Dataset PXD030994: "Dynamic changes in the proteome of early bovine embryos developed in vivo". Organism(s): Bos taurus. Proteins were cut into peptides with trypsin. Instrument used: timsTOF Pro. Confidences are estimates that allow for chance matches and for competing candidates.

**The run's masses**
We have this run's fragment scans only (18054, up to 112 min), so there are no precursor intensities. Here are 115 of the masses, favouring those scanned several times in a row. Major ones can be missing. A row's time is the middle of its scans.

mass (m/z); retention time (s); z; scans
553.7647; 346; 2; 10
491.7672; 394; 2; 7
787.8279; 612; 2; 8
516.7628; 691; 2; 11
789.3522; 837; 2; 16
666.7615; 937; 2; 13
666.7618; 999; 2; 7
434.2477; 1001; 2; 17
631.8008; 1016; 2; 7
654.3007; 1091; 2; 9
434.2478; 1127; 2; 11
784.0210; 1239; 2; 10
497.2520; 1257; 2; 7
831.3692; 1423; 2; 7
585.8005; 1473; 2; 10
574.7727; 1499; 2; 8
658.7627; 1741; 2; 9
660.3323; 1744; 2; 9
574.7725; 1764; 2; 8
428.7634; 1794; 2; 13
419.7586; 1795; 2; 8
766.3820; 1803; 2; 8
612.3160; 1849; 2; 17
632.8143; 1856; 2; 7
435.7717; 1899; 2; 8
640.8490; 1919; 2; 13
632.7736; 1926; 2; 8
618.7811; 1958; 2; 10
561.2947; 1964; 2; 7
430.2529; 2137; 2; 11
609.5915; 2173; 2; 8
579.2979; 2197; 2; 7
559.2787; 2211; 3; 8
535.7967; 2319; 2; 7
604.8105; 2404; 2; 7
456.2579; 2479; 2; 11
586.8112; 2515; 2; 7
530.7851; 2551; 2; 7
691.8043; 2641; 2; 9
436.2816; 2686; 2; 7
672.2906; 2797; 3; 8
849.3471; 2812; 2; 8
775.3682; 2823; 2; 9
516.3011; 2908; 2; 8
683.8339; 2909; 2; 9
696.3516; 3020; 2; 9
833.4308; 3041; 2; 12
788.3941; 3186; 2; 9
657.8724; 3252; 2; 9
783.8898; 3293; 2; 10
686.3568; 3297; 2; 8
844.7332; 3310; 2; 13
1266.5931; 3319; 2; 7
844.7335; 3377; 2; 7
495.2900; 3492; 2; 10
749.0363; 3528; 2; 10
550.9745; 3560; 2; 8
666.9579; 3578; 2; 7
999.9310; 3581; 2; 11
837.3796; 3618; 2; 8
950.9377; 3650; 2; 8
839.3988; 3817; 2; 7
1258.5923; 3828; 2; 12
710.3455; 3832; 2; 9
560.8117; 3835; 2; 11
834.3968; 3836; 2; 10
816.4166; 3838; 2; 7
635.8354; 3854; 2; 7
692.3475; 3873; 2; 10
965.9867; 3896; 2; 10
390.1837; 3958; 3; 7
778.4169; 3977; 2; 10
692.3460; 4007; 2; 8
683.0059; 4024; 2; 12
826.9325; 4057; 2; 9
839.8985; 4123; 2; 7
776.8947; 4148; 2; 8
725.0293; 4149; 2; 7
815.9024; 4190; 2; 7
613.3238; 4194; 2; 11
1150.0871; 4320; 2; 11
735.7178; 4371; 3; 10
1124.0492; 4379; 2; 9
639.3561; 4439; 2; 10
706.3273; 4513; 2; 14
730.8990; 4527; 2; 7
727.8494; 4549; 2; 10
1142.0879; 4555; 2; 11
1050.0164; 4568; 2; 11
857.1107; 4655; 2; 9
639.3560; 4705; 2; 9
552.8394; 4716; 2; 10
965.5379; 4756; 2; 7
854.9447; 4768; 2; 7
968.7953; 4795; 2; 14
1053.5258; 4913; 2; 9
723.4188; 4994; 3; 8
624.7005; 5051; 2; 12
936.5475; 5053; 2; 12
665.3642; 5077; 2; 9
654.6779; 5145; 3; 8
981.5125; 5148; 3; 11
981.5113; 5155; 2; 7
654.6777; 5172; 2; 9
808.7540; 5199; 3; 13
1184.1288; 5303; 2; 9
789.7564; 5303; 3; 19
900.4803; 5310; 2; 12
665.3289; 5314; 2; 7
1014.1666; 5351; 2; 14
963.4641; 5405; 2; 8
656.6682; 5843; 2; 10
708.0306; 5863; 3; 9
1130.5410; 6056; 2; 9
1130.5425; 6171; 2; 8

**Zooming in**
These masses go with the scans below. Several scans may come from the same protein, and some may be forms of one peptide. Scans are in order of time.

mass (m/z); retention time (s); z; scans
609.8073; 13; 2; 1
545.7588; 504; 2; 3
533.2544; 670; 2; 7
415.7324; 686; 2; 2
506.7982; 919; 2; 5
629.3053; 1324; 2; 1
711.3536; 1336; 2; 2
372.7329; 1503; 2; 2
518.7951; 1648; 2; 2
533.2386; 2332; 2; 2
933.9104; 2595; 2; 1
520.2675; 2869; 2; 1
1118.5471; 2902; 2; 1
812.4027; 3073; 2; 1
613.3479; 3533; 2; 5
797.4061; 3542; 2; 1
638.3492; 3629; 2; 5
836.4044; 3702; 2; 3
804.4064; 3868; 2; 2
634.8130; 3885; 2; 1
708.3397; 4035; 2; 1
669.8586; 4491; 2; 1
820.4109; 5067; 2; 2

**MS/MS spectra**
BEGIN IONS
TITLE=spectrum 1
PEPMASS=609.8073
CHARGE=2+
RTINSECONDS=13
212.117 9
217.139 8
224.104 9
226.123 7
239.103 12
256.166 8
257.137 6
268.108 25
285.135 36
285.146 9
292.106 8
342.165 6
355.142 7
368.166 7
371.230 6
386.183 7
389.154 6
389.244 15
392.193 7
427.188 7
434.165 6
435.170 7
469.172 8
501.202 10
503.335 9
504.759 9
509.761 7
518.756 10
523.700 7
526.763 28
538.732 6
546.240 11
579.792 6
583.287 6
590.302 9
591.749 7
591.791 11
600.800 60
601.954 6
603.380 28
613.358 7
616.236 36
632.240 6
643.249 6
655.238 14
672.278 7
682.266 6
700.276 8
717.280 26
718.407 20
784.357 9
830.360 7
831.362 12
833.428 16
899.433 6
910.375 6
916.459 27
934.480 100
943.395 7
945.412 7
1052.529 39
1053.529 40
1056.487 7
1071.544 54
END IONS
Leading candidate: FHTDDTINKK (99%)
Source protein: Metalloendopeptidase (TLL2, F1MF35)
Peak assignments:
ion	m/z
a2	257.14
b2	285.14
b3-H2O	368.17
b3	386.18
y3	389.24
b4	501.20
prec-H2O²⁺	600.80
y5	603.38
b5	616.24
b6	717.28
y6	718.41
b7	830.36
y7	833.43
y8-H2O	916.46
y8	934.48
y9-H2O	1053.53
y9	1071.54

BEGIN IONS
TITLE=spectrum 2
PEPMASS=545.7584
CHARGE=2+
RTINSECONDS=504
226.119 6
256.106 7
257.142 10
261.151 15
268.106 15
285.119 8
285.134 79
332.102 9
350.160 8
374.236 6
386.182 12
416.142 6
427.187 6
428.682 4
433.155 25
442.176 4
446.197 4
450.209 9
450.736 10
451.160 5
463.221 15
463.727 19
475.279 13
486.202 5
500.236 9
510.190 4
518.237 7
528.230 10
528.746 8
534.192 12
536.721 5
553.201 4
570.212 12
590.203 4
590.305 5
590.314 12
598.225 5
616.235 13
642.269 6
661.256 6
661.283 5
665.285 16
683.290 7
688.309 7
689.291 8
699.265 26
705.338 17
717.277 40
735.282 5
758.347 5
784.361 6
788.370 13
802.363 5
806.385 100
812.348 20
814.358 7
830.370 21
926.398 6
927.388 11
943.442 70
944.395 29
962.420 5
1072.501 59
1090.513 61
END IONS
Relative to scan 1, the neutral mass is about 128.10 Da lighter. Recurring here: scan 1's b2, b3, b5, b6 and b7. Moved by the same mass: that scan's y3 to 261.15 (y2 here), y5 to 475.28 (y4 here), y6 to 590.31 (y5 here), y7 to 705.34 (y6 here), y8 to 806.39 (y7 here).
Leading candidate: FHTDDTINK (99%)
Source protein: Metalloendopeptidase (TLL2, F1MF35)
Peak assignments:
ion	m/z
a2	257.14
y2	261.15
b2	285.13
y3	374.24
b3	386.18
internal-TDDT	433.16
y8-H2O²⁺	463.22
y4	475.28
y5	590.31
b5-H2O	598.23
b5	616.24
y6-NH3	688.31
b6-H2O	699.27
y6	705.34
b6	717.28
y7-H2O	788.37
a7	802.36
y7	806.39
b7-H2O	812.35
b7	830.37
b8-H2O	926.40
b8-NH3	927.39
y8	943.44
b8	944.40
prec	1090.51

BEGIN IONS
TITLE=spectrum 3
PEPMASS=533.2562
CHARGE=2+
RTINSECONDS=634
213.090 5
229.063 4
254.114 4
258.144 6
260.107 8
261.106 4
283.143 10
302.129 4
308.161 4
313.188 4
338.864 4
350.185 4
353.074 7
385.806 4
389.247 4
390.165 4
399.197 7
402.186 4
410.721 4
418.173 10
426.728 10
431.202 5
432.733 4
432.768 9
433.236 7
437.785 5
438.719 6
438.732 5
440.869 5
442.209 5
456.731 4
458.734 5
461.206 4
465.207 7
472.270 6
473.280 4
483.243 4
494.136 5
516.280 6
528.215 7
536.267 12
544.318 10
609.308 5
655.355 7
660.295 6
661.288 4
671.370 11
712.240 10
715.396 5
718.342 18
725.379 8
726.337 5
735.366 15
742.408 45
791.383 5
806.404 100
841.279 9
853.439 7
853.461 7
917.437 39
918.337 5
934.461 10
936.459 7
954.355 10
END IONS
Leading candidate: MQAQAM[Oxidation]IEK (99%)
Source protein: Mitochondrial adenyl nucleotide antiporter SLC25A24 (SLC25A24, A5PJZ1)
Peak assignments:
ion	m/z
y2-H2O	258.14
b2	260.11
y3	389.25
internal-M[Oxidation]IE	390.17
internal-QAQA	399.20
internal-AQAM[Oxidation]	418.17
y8-H2O²⁺	458.73
internal-AM[Oxidation]IE	461.21
y4	536.27
y6-CH4SO	671.37
y6-NH3	718.34
y6	735.37
y7-CH4SO	742.41
y7	806.40
y8-NH3	917.44
y8	934.46

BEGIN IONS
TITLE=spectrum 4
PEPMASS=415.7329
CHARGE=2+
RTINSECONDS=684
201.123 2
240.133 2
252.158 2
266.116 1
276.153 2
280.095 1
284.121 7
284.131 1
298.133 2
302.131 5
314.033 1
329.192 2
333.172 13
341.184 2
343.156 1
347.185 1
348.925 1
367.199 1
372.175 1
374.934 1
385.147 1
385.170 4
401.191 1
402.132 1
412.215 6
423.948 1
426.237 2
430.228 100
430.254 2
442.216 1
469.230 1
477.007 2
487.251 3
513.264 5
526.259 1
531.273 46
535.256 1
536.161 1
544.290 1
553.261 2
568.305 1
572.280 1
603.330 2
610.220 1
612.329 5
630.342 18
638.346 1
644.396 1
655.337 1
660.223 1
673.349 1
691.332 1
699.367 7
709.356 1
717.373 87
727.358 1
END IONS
Leading candidate: ISVTPGEK (99%)
Source protein: Metalloendopeptidase (TLL2, F1MF35)
Peak assignments:
ion	m/z
b2	201.12
y2	276.15
internal-PGE	284.12
y3	333.17
internal-TPGE	385.17
y4-H2O	412.22
y4	430.23
y5-H2O	513.26
y5	531.27
y6-H2O	612.33
y6	630.34
y7-H2O	699.37
y7	717.37

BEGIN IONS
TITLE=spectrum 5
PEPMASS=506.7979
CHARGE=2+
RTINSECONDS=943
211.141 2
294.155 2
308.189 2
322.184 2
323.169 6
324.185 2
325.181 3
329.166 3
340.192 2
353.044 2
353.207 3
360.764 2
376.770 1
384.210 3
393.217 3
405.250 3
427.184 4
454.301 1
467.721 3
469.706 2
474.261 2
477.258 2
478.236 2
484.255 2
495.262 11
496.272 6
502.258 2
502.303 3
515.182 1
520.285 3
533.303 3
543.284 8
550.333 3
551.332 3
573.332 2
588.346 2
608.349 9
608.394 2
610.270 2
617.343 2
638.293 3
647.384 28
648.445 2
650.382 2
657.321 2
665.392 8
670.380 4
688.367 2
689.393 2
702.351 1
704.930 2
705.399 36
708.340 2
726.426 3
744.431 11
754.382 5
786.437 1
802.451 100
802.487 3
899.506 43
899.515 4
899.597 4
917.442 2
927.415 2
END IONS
Leading candidate: IPPPLPNKH (80%) / none of these (20%)
Source protein: Creatine kinase U-type, mitochondrial (CKMT1, Q9TTK8), if the peptide is right
Peak assignments:
ion	m/z
b2	211.14
y6²⁺	353.21
y7-NH3²⁺	393.22
b4	405.25
y4-H2O	477.26
y4-NH3	478.24
y4	495.26
internal-PPPLP	502.30
internal-PLPNK	550.33
y5	608.35
internal-PPLPNK	647.38
y6-NH3	688.37
y6	705.40
y7	802.45
y8	899.51

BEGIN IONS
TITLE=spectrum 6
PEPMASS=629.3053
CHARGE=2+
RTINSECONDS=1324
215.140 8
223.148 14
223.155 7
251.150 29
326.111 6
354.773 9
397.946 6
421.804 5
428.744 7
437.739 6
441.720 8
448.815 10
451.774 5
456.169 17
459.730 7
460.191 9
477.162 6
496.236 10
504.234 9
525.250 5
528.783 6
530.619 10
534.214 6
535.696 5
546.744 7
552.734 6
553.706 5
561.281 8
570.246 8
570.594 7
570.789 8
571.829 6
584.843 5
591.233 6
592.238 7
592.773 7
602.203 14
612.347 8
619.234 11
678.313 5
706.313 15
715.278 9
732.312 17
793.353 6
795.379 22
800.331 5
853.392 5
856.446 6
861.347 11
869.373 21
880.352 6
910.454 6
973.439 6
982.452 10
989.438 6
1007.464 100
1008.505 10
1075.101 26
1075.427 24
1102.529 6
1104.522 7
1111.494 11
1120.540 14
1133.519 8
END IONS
Leading candidate: HLPDNEYIEK (99%)
Source protein: Arginine--tRNA ligase, cytoplasmic (RARS1, A7YW98)
Peak assignments:
ion	m/z
a2	223.16
b2	251.15
internal-PDNE	456.17
y8²⁺	504.23
internal-PDNEY	619.23
a6	678.31
b6	706.31
internal-PDNEYI	732.31
y6	795.38
b7	869.37
b8	982.45
y8-H2O	989.44
y8	1007.46
y9-H2O	1102.53
b9	1111.49
y9	1120.54

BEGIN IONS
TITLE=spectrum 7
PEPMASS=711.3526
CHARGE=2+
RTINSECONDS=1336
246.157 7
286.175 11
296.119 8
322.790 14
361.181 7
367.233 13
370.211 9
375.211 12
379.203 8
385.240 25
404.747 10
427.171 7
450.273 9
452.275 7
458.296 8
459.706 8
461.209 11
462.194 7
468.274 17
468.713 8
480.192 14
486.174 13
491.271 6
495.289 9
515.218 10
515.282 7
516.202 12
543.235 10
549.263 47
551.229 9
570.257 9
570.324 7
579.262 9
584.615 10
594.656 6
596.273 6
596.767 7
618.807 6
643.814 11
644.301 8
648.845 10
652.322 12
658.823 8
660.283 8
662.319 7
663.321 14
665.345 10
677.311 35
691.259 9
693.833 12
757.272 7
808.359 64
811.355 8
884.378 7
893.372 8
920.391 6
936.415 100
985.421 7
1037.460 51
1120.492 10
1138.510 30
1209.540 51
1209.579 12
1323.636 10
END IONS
Leading candidate: VLATTQMQSTDAR (99%)
Source protein: Aminopeptidase N (ANPEP, P79098)
Peak assignments:
ion	m/z
y2	246.16
internal-LAT	286.18
y3	361.18
b4-H2O	367.23
b4	385.24
y8-H2O²⁺	459.71
b5-H2O	468.27
y8²⁺	468.71
y5	549.26
y11-H2O²⁺	596.27
y11-NH3²⁺	596.77
y6-NH3	660.28
y6	677.31
y7	808.36
y8	936.42
y9	1037.46
y10-H2O	1120.49
y10	1138.51
y11	1209.54

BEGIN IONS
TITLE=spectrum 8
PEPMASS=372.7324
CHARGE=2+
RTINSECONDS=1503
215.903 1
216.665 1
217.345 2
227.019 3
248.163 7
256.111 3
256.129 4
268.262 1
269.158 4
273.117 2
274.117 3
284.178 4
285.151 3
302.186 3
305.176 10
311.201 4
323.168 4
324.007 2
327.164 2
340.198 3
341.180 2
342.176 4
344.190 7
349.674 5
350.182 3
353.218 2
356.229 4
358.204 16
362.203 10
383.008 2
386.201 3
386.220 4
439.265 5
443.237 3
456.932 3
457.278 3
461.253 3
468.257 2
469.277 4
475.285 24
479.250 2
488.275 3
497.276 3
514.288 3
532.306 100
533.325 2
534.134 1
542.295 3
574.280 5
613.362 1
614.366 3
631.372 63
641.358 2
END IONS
Leading candidate: LVQVGTK (70%) / none of these (30%)
Source protein: Solute carrier family 39 member 2 (SLC39A2, E1BEU4), if the peptide is right
Peak assignments:
ion	m/z
y2	248.16
y3	305.18
internal-QVGT	386.20
y5	532.31
y6-H2O	613.36
y6	631.37

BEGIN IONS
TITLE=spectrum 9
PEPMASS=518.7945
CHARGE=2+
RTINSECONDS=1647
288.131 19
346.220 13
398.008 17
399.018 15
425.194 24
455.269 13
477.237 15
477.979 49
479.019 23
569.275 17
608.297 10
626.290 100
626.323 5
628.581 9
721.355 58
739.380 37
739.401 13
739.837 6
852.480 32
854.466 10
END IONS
Leading candidate: LALIGDAAHR (90%)
Source protein: Ubiquinone biosynthesis monooxygenase COQ6, mitochondrial (COQ6, Q2KIL4)
Peak assignments:
ion	m/z
y5	569.28
y6-H2O	608.30
y6	626.29
y7	739.38
y8	852.48

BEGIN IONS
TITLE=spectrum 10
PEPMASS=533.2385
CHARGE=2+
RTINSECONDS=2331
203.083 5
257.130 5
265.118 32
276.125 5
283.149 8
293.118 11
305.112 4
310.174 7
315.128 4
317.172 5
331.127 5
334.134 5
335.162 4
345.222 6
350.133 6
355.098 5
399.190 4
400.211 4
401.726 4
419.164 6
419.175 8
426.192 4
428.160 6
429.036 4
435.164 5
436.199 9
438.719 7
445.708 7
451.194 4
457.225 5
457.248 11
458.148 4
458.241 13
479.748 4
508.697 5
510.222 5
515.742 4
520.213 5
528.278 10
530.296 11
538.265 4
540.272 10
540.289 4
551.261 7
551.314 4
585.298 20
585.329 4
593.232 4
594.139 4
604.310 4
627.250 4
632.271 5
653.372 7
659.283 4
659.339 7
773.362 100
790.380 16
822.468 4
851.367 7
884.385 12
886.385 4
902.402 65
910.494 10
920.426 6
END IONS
Leading candidate: YEGMGAFYK (99%)
Source protein: Mitochondrial adenyl nucleotide antiporter SLC25A24 (SLC25A24, A5PJZ1)
Peak assignments:
ion	m/z
a2	265.12
y2	310.17
b3	350.13
y3	457.25
y4	528.28
y5	585.30
y7	773.36
y8-H2O	884.39
y8	902.40

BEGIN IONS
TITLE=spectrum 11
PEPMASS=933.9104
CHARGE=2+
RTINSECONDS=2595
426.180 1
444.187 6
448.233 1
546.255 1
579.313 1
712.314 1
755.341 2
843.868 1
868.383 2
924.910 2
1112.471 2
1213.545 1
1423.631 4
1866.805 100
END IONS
Leading candidate: MPSQPDVSSDEDIQYR (60%) / none of these (40%)
Source protein: enoyl-CoA hydratase (HADHA, A0A3Q1NDR1), if the peptide is right
Peak assignments:
ion	m/z
b4-H2O	426.18
b4	444.19
y4	579.31
y12²⁺	712.31
b7	755.34
y15²⁺	868.38
prec-H2O²⁺	924.91
y9	1112.47
y12	1423.63
prec	1866.81

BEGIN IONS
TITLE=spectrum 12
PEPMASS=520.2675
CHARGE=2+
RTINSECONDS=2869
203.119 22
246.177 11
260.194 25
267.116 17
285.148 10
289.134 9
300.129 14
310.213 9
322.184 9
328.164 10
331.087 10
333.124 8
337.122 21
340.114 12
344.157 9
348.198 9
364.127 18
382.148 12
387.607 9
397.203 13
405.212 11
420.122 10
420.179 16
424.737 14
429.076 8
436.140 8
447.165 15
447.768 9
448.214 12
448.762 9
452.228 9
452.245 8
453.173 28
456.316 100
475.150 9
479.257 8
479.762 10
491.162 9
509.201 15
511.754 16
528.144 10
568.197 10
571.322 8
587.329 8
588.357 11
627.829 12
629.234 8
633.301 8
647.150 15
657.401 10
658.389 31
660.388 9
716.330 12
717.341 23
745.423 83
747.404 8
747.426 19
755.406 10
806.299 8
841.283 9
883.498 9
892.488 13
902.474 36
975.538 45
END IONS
Leading candidate: M[Oxidation]FSAMPVIK (99%)
Source protein: Growth arrest-specific protein 6 (GAS6, A0AAA9SCN2)
Peak assignments:
ion	m/z
y2	260.19
a2	267.12
internal-MPV	328.16
b3-H2O	364.13
b4	453.17
y4	456.32
prec-NH3²⁺	511.75
y6	658.39
y7	745.42
y8	892.49

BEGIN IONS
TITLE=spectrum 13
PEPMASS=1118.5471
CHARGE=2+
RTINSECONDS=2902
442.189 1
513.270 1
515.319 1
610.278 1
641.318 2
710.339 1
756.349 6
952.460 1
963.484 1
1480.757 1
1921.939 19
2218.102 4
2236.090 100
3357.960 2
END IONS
Leading candidate: TGGVPTQDPAPQEETGGVSALPK (60%) / none of these (40%)
Source protein: Ribosomal L1 domain-containing protein 1 (RSL1D1, A4FV97), if the peptide is right
Peak assignments:
ion	m/z
internal-PTQD	442.19
b6	513.27
y5	515.32
internal-PTQDPA	610.28
b7	641.32
b8	756.35
y19-H2O²⁺	952.46
y15	1480.76
y19	1921.94
prec	2236.09

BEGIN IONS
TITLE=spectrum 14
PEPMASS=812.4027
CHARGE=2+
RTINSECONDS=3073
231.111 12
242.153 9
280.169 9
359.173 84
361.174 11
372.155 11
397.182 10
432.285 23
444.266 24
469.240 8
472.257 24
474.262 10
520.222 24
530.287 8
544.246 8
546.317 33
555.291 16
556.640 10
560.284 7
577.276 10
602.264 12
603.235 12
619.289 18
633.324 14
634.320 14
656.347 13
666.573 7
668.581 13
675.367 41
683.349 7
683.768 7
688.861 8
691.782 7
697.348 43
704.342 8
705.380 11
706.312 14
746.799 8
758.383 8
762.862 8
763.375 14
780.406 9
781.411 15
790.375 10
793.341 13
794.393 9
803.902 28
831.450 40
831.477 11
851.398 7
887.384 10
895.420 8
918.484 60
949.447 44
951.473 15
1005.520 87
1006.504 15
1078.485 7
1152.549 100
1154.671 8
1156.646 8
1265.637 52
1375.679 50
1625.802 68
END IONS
Leading candidate: VMQLM[Oxidation]SSGVENALTK (99%)
Source protein: Perilipin-2 (PLIN2, Q9TUM6)
Peak assignments:
ion	m/z
b2	231.11
b3	359.17
y4	432.29
b4	472.26
internal-MQLM[Oxidation]	520.22
y5	546.32
b5-CH4SO	555.29
b5-NH3	602.26
b5	619.29
y12²⁺	633.32
y6	675.37
y13²⁺	697.35
b6	706.31
y14²⁺	762.86
prec-CH4SO²⁺	780.41
b7	793.34
prec-NH3²⁺	803.90
y8	831.45
y9	918.48
b9	949.45
y10	1005.52
b10	1078.49
y11	1152.55
y12	1265.64
y13-H2O	1375.68

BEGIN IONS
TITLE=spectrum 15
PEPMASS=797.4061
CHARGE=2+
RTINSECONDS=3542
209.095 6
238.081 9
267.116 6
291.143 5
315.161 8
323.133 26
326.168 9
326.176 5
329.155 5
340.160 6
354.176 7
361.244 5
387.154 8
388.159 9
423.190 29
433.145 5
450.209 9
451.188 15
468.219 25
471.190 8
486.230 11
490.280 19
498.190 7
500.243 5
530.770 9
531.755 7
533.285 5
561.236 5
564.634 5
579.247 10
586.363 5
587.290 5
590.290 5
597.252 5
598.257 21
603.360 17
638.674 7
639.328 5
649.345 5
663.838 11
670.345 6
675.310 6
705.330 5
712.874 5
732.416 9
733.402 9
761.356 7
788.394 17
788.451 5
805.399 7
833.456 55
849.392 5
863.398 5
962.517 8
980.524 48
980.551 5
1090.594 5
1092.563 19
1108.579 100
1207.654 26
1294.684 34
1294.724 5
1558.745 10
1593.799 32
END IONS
Leading candidate: GGGQSVQFTEIETLK (99%)
Source protein: Kinesin-like protein (KIF23, A5D7N6)
Peak assignments:
ion	m/z
y3	361.24
b6-H2O	468.22
b6	486.23
y4	490.28
b7-NH3	597.25
y5	603.36
y11-NH3²⁺	639.33
y6	732.42
b8	761.36
prec-H2O²⁺	788.39
y7	833.46
y8-H2O	962.52
y8	980.52
y9	1108.58
y10	1207.65
y11	1294.68
prec	1593.80

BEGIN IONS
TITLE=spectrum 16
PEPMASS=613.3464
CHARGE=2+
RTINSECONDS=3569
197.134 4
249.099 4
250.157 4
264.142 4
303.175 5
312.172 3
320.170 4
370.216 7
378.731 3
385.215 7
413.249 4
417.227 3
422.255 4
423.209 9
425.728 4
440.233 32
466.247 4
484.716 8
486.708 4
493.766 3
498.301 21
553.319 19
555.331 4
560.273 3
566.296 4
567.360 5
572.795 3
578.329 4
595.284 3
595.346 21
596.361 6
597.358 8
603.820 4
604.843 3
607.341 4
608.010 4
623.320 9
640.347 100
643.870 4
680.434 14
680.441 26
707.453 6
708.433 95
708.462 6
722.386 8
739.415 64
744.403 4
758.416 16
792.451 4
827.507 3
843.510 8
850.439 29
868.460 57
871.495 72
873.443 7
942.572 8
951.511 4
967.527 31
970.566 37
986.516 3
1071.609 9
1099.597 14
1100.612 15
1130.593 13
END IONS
Leading candidate: none found
Several fragments fit a peptide of similar m/z: LLRDPIYVEVSIHQR (3+, m/z 613.35): y2 303.18, y3 440.23, b4 498.30, y4 553.32, y7 868.46, y8 967.53, b8 970.57, y9 1130.59

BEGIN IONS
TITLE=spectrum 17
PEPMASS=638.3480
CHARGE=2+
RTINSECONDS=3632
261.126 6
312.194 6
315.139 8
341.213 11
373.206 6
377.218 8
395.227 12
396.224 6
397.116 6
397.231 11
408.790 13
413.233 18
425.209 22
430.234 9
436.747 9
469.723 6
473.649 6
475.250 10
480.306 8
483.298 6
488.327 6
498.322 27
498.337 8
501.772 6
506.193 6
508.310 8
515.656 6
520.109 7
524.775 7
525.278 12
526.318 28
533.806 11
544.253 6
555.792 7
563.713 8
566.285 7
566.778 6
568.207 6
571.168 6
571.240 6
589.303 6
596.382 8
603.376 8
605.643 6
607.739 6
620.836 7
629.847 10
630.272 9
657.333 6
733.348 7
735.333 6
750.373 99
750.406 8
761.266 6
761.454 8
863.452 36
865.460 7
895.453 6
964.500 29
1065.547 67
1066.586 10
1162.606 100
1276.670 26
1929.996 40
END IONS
Leading candidate: LPTTLLPDSYR (99%)
Source protein: Aminopeptidase N (ANPEP, P79098)
Peak assignments:
ion	m/z
b3	312.19
b4-H2O	395.23
b4	413.23
y3	425.21
a5	498.32
b5-H2O	508.31
b5	526.32
y6-NH3	733.35
y6	750.37
y7	863.45
y8	964.50
y9	1065.55
y10	1162.61

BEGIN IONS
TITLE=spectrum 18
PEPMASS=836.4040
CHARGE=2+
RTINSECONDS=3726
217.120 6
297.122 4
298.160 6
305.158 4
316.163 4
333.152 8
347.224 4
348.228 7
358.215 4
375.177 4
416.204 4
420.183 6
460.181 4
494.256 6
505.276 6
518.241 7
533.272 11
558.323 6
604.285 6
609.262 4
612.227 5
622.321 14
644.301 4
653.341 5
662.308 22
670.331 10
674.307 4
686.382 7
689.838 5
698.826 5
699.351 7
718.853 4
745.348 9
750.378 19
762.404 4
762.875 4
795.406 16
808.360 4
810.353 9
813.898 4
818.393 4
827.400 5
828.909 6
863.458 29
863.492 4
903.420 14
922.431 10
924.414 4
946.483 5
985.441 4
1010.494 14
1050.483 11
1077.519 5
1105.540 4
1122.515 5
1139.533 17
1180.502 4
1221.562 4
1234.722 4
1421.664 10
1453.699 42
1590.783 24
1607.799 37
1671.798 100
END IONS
Leading candidate: FAGGSLEM[Oxidation]LQQM[Oxidation]ISK (99%)
Source protein: enoyl-CoA hydratase (HADHA, A0A3Q1NDR1)
Peak assignments:
ion	m/z
y2-NH3	217.12
a4	305.16
b4	333.15
y3	347.22
b5	420.18
y4	494.26
a6	505.28
b6	533.27
y5-CH4SO	558.32
y5	622.32
b7-H2O	644.30
b7	662.31
y11²⁺	670.33
y6-CH4SO	686.38
y12-H2O²⁺	689.84
y12²⁺	698.83
y13-NH3²⁺	718.85
b8-CH4SO	745.35
y6	750.38
y14²⁺	762.88
prec-H2O²⁺	827.40
y7	863.46
b9	922.43
y8	1010.49
b10	1050.48
y9-NH3	1122.52
y9	1139.53
b13-NH3	1421.66
y13	1453.70
prec	1671.80

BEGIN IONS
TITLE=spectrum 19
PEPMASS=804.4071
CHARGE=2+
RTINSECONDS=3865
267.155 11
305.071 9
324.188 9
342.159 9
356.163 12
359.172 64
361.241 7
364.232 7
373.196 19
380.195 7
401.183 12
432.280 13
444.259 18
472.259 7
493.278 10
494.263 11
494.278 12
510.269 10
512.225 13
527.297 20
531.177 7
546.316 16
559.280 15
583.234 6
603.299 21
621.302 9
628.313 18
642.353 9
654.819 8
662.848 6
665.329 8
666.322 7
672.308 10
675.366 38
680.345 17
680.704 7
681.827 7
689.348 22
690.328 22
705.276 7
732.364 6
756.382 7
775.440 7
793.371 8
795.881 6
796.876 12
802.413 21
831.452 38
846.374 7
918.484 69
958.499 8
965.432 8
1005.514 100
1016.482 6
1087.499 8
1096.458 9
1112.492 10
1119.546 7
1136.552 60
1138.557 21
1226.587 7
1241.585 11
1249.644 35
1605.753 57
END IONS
Against scan 14, this peptide measures about 15.99 Da lighter. Recurring here: that scan's b3, b4, y4, y5, y6, y8, y9 and y10. Moved by the same mass, divided by the ion's charge: that scan's b5 to 603.30, b6 to 690.33, y11 to 1136.55, y12 to 1249.64, y13²⁺ to 689.35.
Leading candidate: VMQLMSSGVENALTK (99%)
Source protein: Perilipin-2 (PLIN2, Q9TUM6)
Peak assignments:
ion	m/z
b3	359.17
y3	361.24
y4	432.28
a4	444.26
b4	472.26
y10-H2O²⁺	494.26
y5	546.32
b5	603.30
b6-H2O	672.31
y6	675.37
y13-H2O²⁺	680.35
y13²⁺	689.35
b6	690.33
prec-NH3²⁺	795.88
y8	831.45
y9	918.48
y10	1005.51
y11-NH3	1119.55
y11	1136.55
y12	1249.64

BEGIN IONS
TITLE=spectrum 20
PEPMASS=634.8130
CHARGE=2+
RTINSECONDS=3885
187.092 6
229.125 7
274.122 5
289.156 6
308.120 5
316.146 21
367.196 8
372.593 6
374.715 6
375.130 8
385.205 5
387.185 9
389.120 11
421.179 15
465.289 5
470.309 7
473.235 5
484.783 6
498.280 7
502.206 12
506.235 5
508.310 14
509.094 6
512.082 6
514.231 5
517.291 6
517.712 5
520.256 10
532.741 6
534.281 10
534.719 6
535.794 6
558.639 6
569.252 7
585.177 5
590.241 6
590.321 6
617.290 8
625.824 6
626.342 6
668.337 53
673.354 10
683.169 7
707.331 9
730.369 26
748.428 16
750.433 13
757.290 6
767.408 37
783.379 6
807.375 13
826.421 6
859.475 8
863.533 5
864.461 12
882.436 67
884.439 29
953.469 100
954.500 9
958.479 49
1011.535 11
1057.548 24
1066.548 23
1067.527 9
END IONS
Leading candidate: SDLADVC[Carbamidomethyl]LFTK (99%)
Source protein: Ribosomal L1 domain-containing protein 1 (RSL1D1, A4FV97)
Peak assignments:
ion	m/z
b3	316.15
internal-DVC[Carbamidomethyl]	375.13
b4	387.19
b5	502.21
y4	508.31
internal-VC[Carbamidomethyl]LF	520.26
y5	668.34
y6	767.41
y7	882.44
y8	953.47
y9	1066.55

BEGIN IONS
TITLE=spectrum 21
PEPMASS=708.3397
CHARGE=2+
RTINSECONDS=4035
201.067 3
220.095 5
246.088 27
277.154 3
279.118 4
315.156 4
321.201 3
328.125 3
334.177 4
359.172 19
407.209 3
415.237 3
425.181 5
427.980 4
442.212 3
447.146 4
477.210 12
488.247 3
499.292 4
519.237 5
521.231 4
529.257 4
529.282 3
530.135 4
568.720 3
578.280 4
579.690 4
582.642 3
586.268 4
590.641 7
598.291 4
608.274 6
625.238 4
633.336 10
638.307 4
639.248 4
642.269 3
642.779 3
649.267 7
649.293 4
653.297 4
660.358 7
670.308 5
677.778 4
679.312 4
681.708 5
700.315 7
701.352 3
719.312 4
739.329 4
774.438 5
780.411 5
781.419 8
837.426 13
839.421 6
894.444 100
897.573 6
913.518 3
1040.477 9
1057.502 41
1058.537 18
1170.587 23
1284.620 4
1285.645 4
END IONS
Leading candidate: MNIYGGFQQMVK (99%)
Source protein: Mitochondrial adenyl nucleotide antiporter SLC25A24 (SLC25A24, A5PJZ1)
Peak assignments:
ion	m/z
b2	246.09
internal-IY	277.15
b3	359.17
internal-YGGF	425.18
y4-NH3	488.25
y9²⁺	529.26
y5	633.34
y6	780.41
y7	837.43
y8	894.44
y9-NH3	1040.48
y9	1057.50
y10	1170.59
y11	1284.62

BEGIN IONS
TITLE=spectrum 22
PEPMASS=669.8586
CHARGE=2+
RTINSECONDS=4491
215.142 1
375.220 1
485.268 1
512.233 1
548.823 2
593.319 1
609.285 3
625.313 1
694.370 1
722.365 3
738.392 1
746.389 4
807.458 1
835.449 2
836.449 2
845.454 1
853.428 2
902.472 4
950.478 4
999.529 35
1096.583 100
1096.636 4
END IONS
Leading candidate: IEPQRYYELK (65%) / none of these (35%)
Source protein: Smad nuclear interacting protein 1 (SNIP1, E1BNB3), if the peptide is right
Peak assignments:
ion	m/z
a2	215.14
b7	950.48
y7	999.53
y8	1096.58

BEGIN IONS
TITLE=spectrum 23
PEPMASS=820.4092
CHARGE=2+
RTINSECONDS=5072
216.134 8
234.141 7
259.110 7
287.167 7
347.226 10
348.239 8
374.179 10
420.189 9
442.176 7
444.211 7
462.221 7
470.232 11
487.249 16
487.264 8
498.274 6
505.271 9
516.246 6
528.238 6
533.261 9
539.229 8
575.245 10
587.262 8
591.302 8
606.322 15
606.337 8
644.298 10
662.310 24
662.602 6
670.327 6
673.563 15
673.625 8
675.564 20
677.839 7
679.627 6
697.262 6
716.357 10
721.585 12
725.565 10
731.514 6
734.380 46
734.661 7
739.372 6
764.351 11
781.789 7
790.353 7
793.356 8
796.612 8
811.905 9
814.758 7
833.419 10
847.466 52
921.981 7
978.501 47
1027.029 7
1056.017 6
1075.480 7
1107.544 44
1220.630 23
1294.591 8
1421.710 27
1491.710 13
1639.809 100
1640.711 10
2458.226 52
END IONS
Compared with scan 18, the neutral mass is about 31.99 Da lighter. Shared peaks include that scan's b5, b6, b7 and y3. Shifted by that mass: that scan's y8 to 978.50, y9 to 1107.54, y13 to 1421.71.
Leading candidate: FAGGSLEMLQQMISK (99%)
Source protein: enoyl-CoA hydratase (HADHA, A0A3Q1NDR1)
Peak assignments:
ion	m/z
y2-H2O	216.13
y2	234.14
y3	347.23
b5	420.19
a6	505.27
b6	533.26
y5	606.32
b7-H2O	644.30
b7	662.31
y6	734.38
b8	793.36
y7	847.47
y8	978.50
y9	1107.54
y10	1220.63
y13	1421.71
prec	1639.81

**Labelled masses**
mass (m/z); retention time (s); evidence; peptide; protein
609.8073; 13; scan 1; FHTDDTINKK; TLL2
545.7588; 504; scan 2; FHTDDTINK; TLL2
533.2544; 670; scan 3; MQAQAM[Oxidation]IEK; SLC25A24
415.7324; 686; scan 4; ISVTPGEK; TLL2
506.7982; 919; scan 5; IPPPLPNKH (uncertain); CKMT1, if the peptide is right
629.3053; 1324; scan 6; HLPDNEYIEK; RARS1
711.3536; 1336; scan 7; VLATTQMQSTDAR; ANPEP
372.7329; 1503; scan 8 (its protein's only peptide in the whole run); LVQVGTK (uncertain); SLC39A2, if the peptide is right (rests on one peptide)
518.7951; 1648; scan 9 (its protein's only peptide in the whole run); LALIGDAAHR; COQ6 (rests on one peptide)
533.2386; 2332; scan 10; YEGMGAFYK; SLC25A24
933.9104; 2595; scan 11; MPSQPDVSSDEDIQYR (uncertain); HADHA, if the peptide is right
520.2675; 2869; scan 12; M[Oxidation]FSAMPVIK; GAS6
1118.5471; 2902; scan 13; TGGVPTQDPAPQEETGGVSALPK (uncertain); RSL1D1, if the peptide is right
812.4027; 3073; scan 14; VMQLM[Oxidation]SSGVENALTK; PLIN2
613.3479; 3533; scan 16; no label; -
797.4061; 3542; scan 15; GGGQSVQFTEIETLK; KIF23
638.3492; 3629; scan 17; LPTTLLPDSYR; ANPEP
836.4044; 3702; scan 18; FAGGSLEM[Oxidation]LQQM[Oxidation]ISK; HADHA
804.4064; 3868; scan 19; VMQLMSSGVENALTK; PLIN2
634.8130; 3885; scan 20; SDLADVC[Carbamidomethyl]LFTK; RSL1D1
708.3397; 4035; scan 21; MNIYGGFQQMVK; SLC25A24
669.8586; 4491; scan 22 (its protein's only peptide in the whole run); IEPQRYYELK (uncertain); SNIP1, if the peptide is right (rests on one peptide)
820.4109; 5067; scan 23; FAGGSLEMLQQMISK; HADHA

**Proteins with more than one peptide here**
- Scans 1, 2 and 4: 3 peptides of Metalloendopeptidase (TLL2, F1MF35). These scans cover residues 386-393 and 992-1001 of its 1020 residues.
- Scans 3, 10 and 21: 3 peptides of Mitochondrial adenyl nucleotide antiporter SLC25A24 (SLC25A24, A5PJZ1). These scans cover residues 232-243, 337-345 and 413-421 of its 477 residues.
- Scans 7 and 17: 2 peptides of Aminopeptidase N (ANPEP, P79098). These scans cover residues 73-83 and 203-215 of its 965 residues.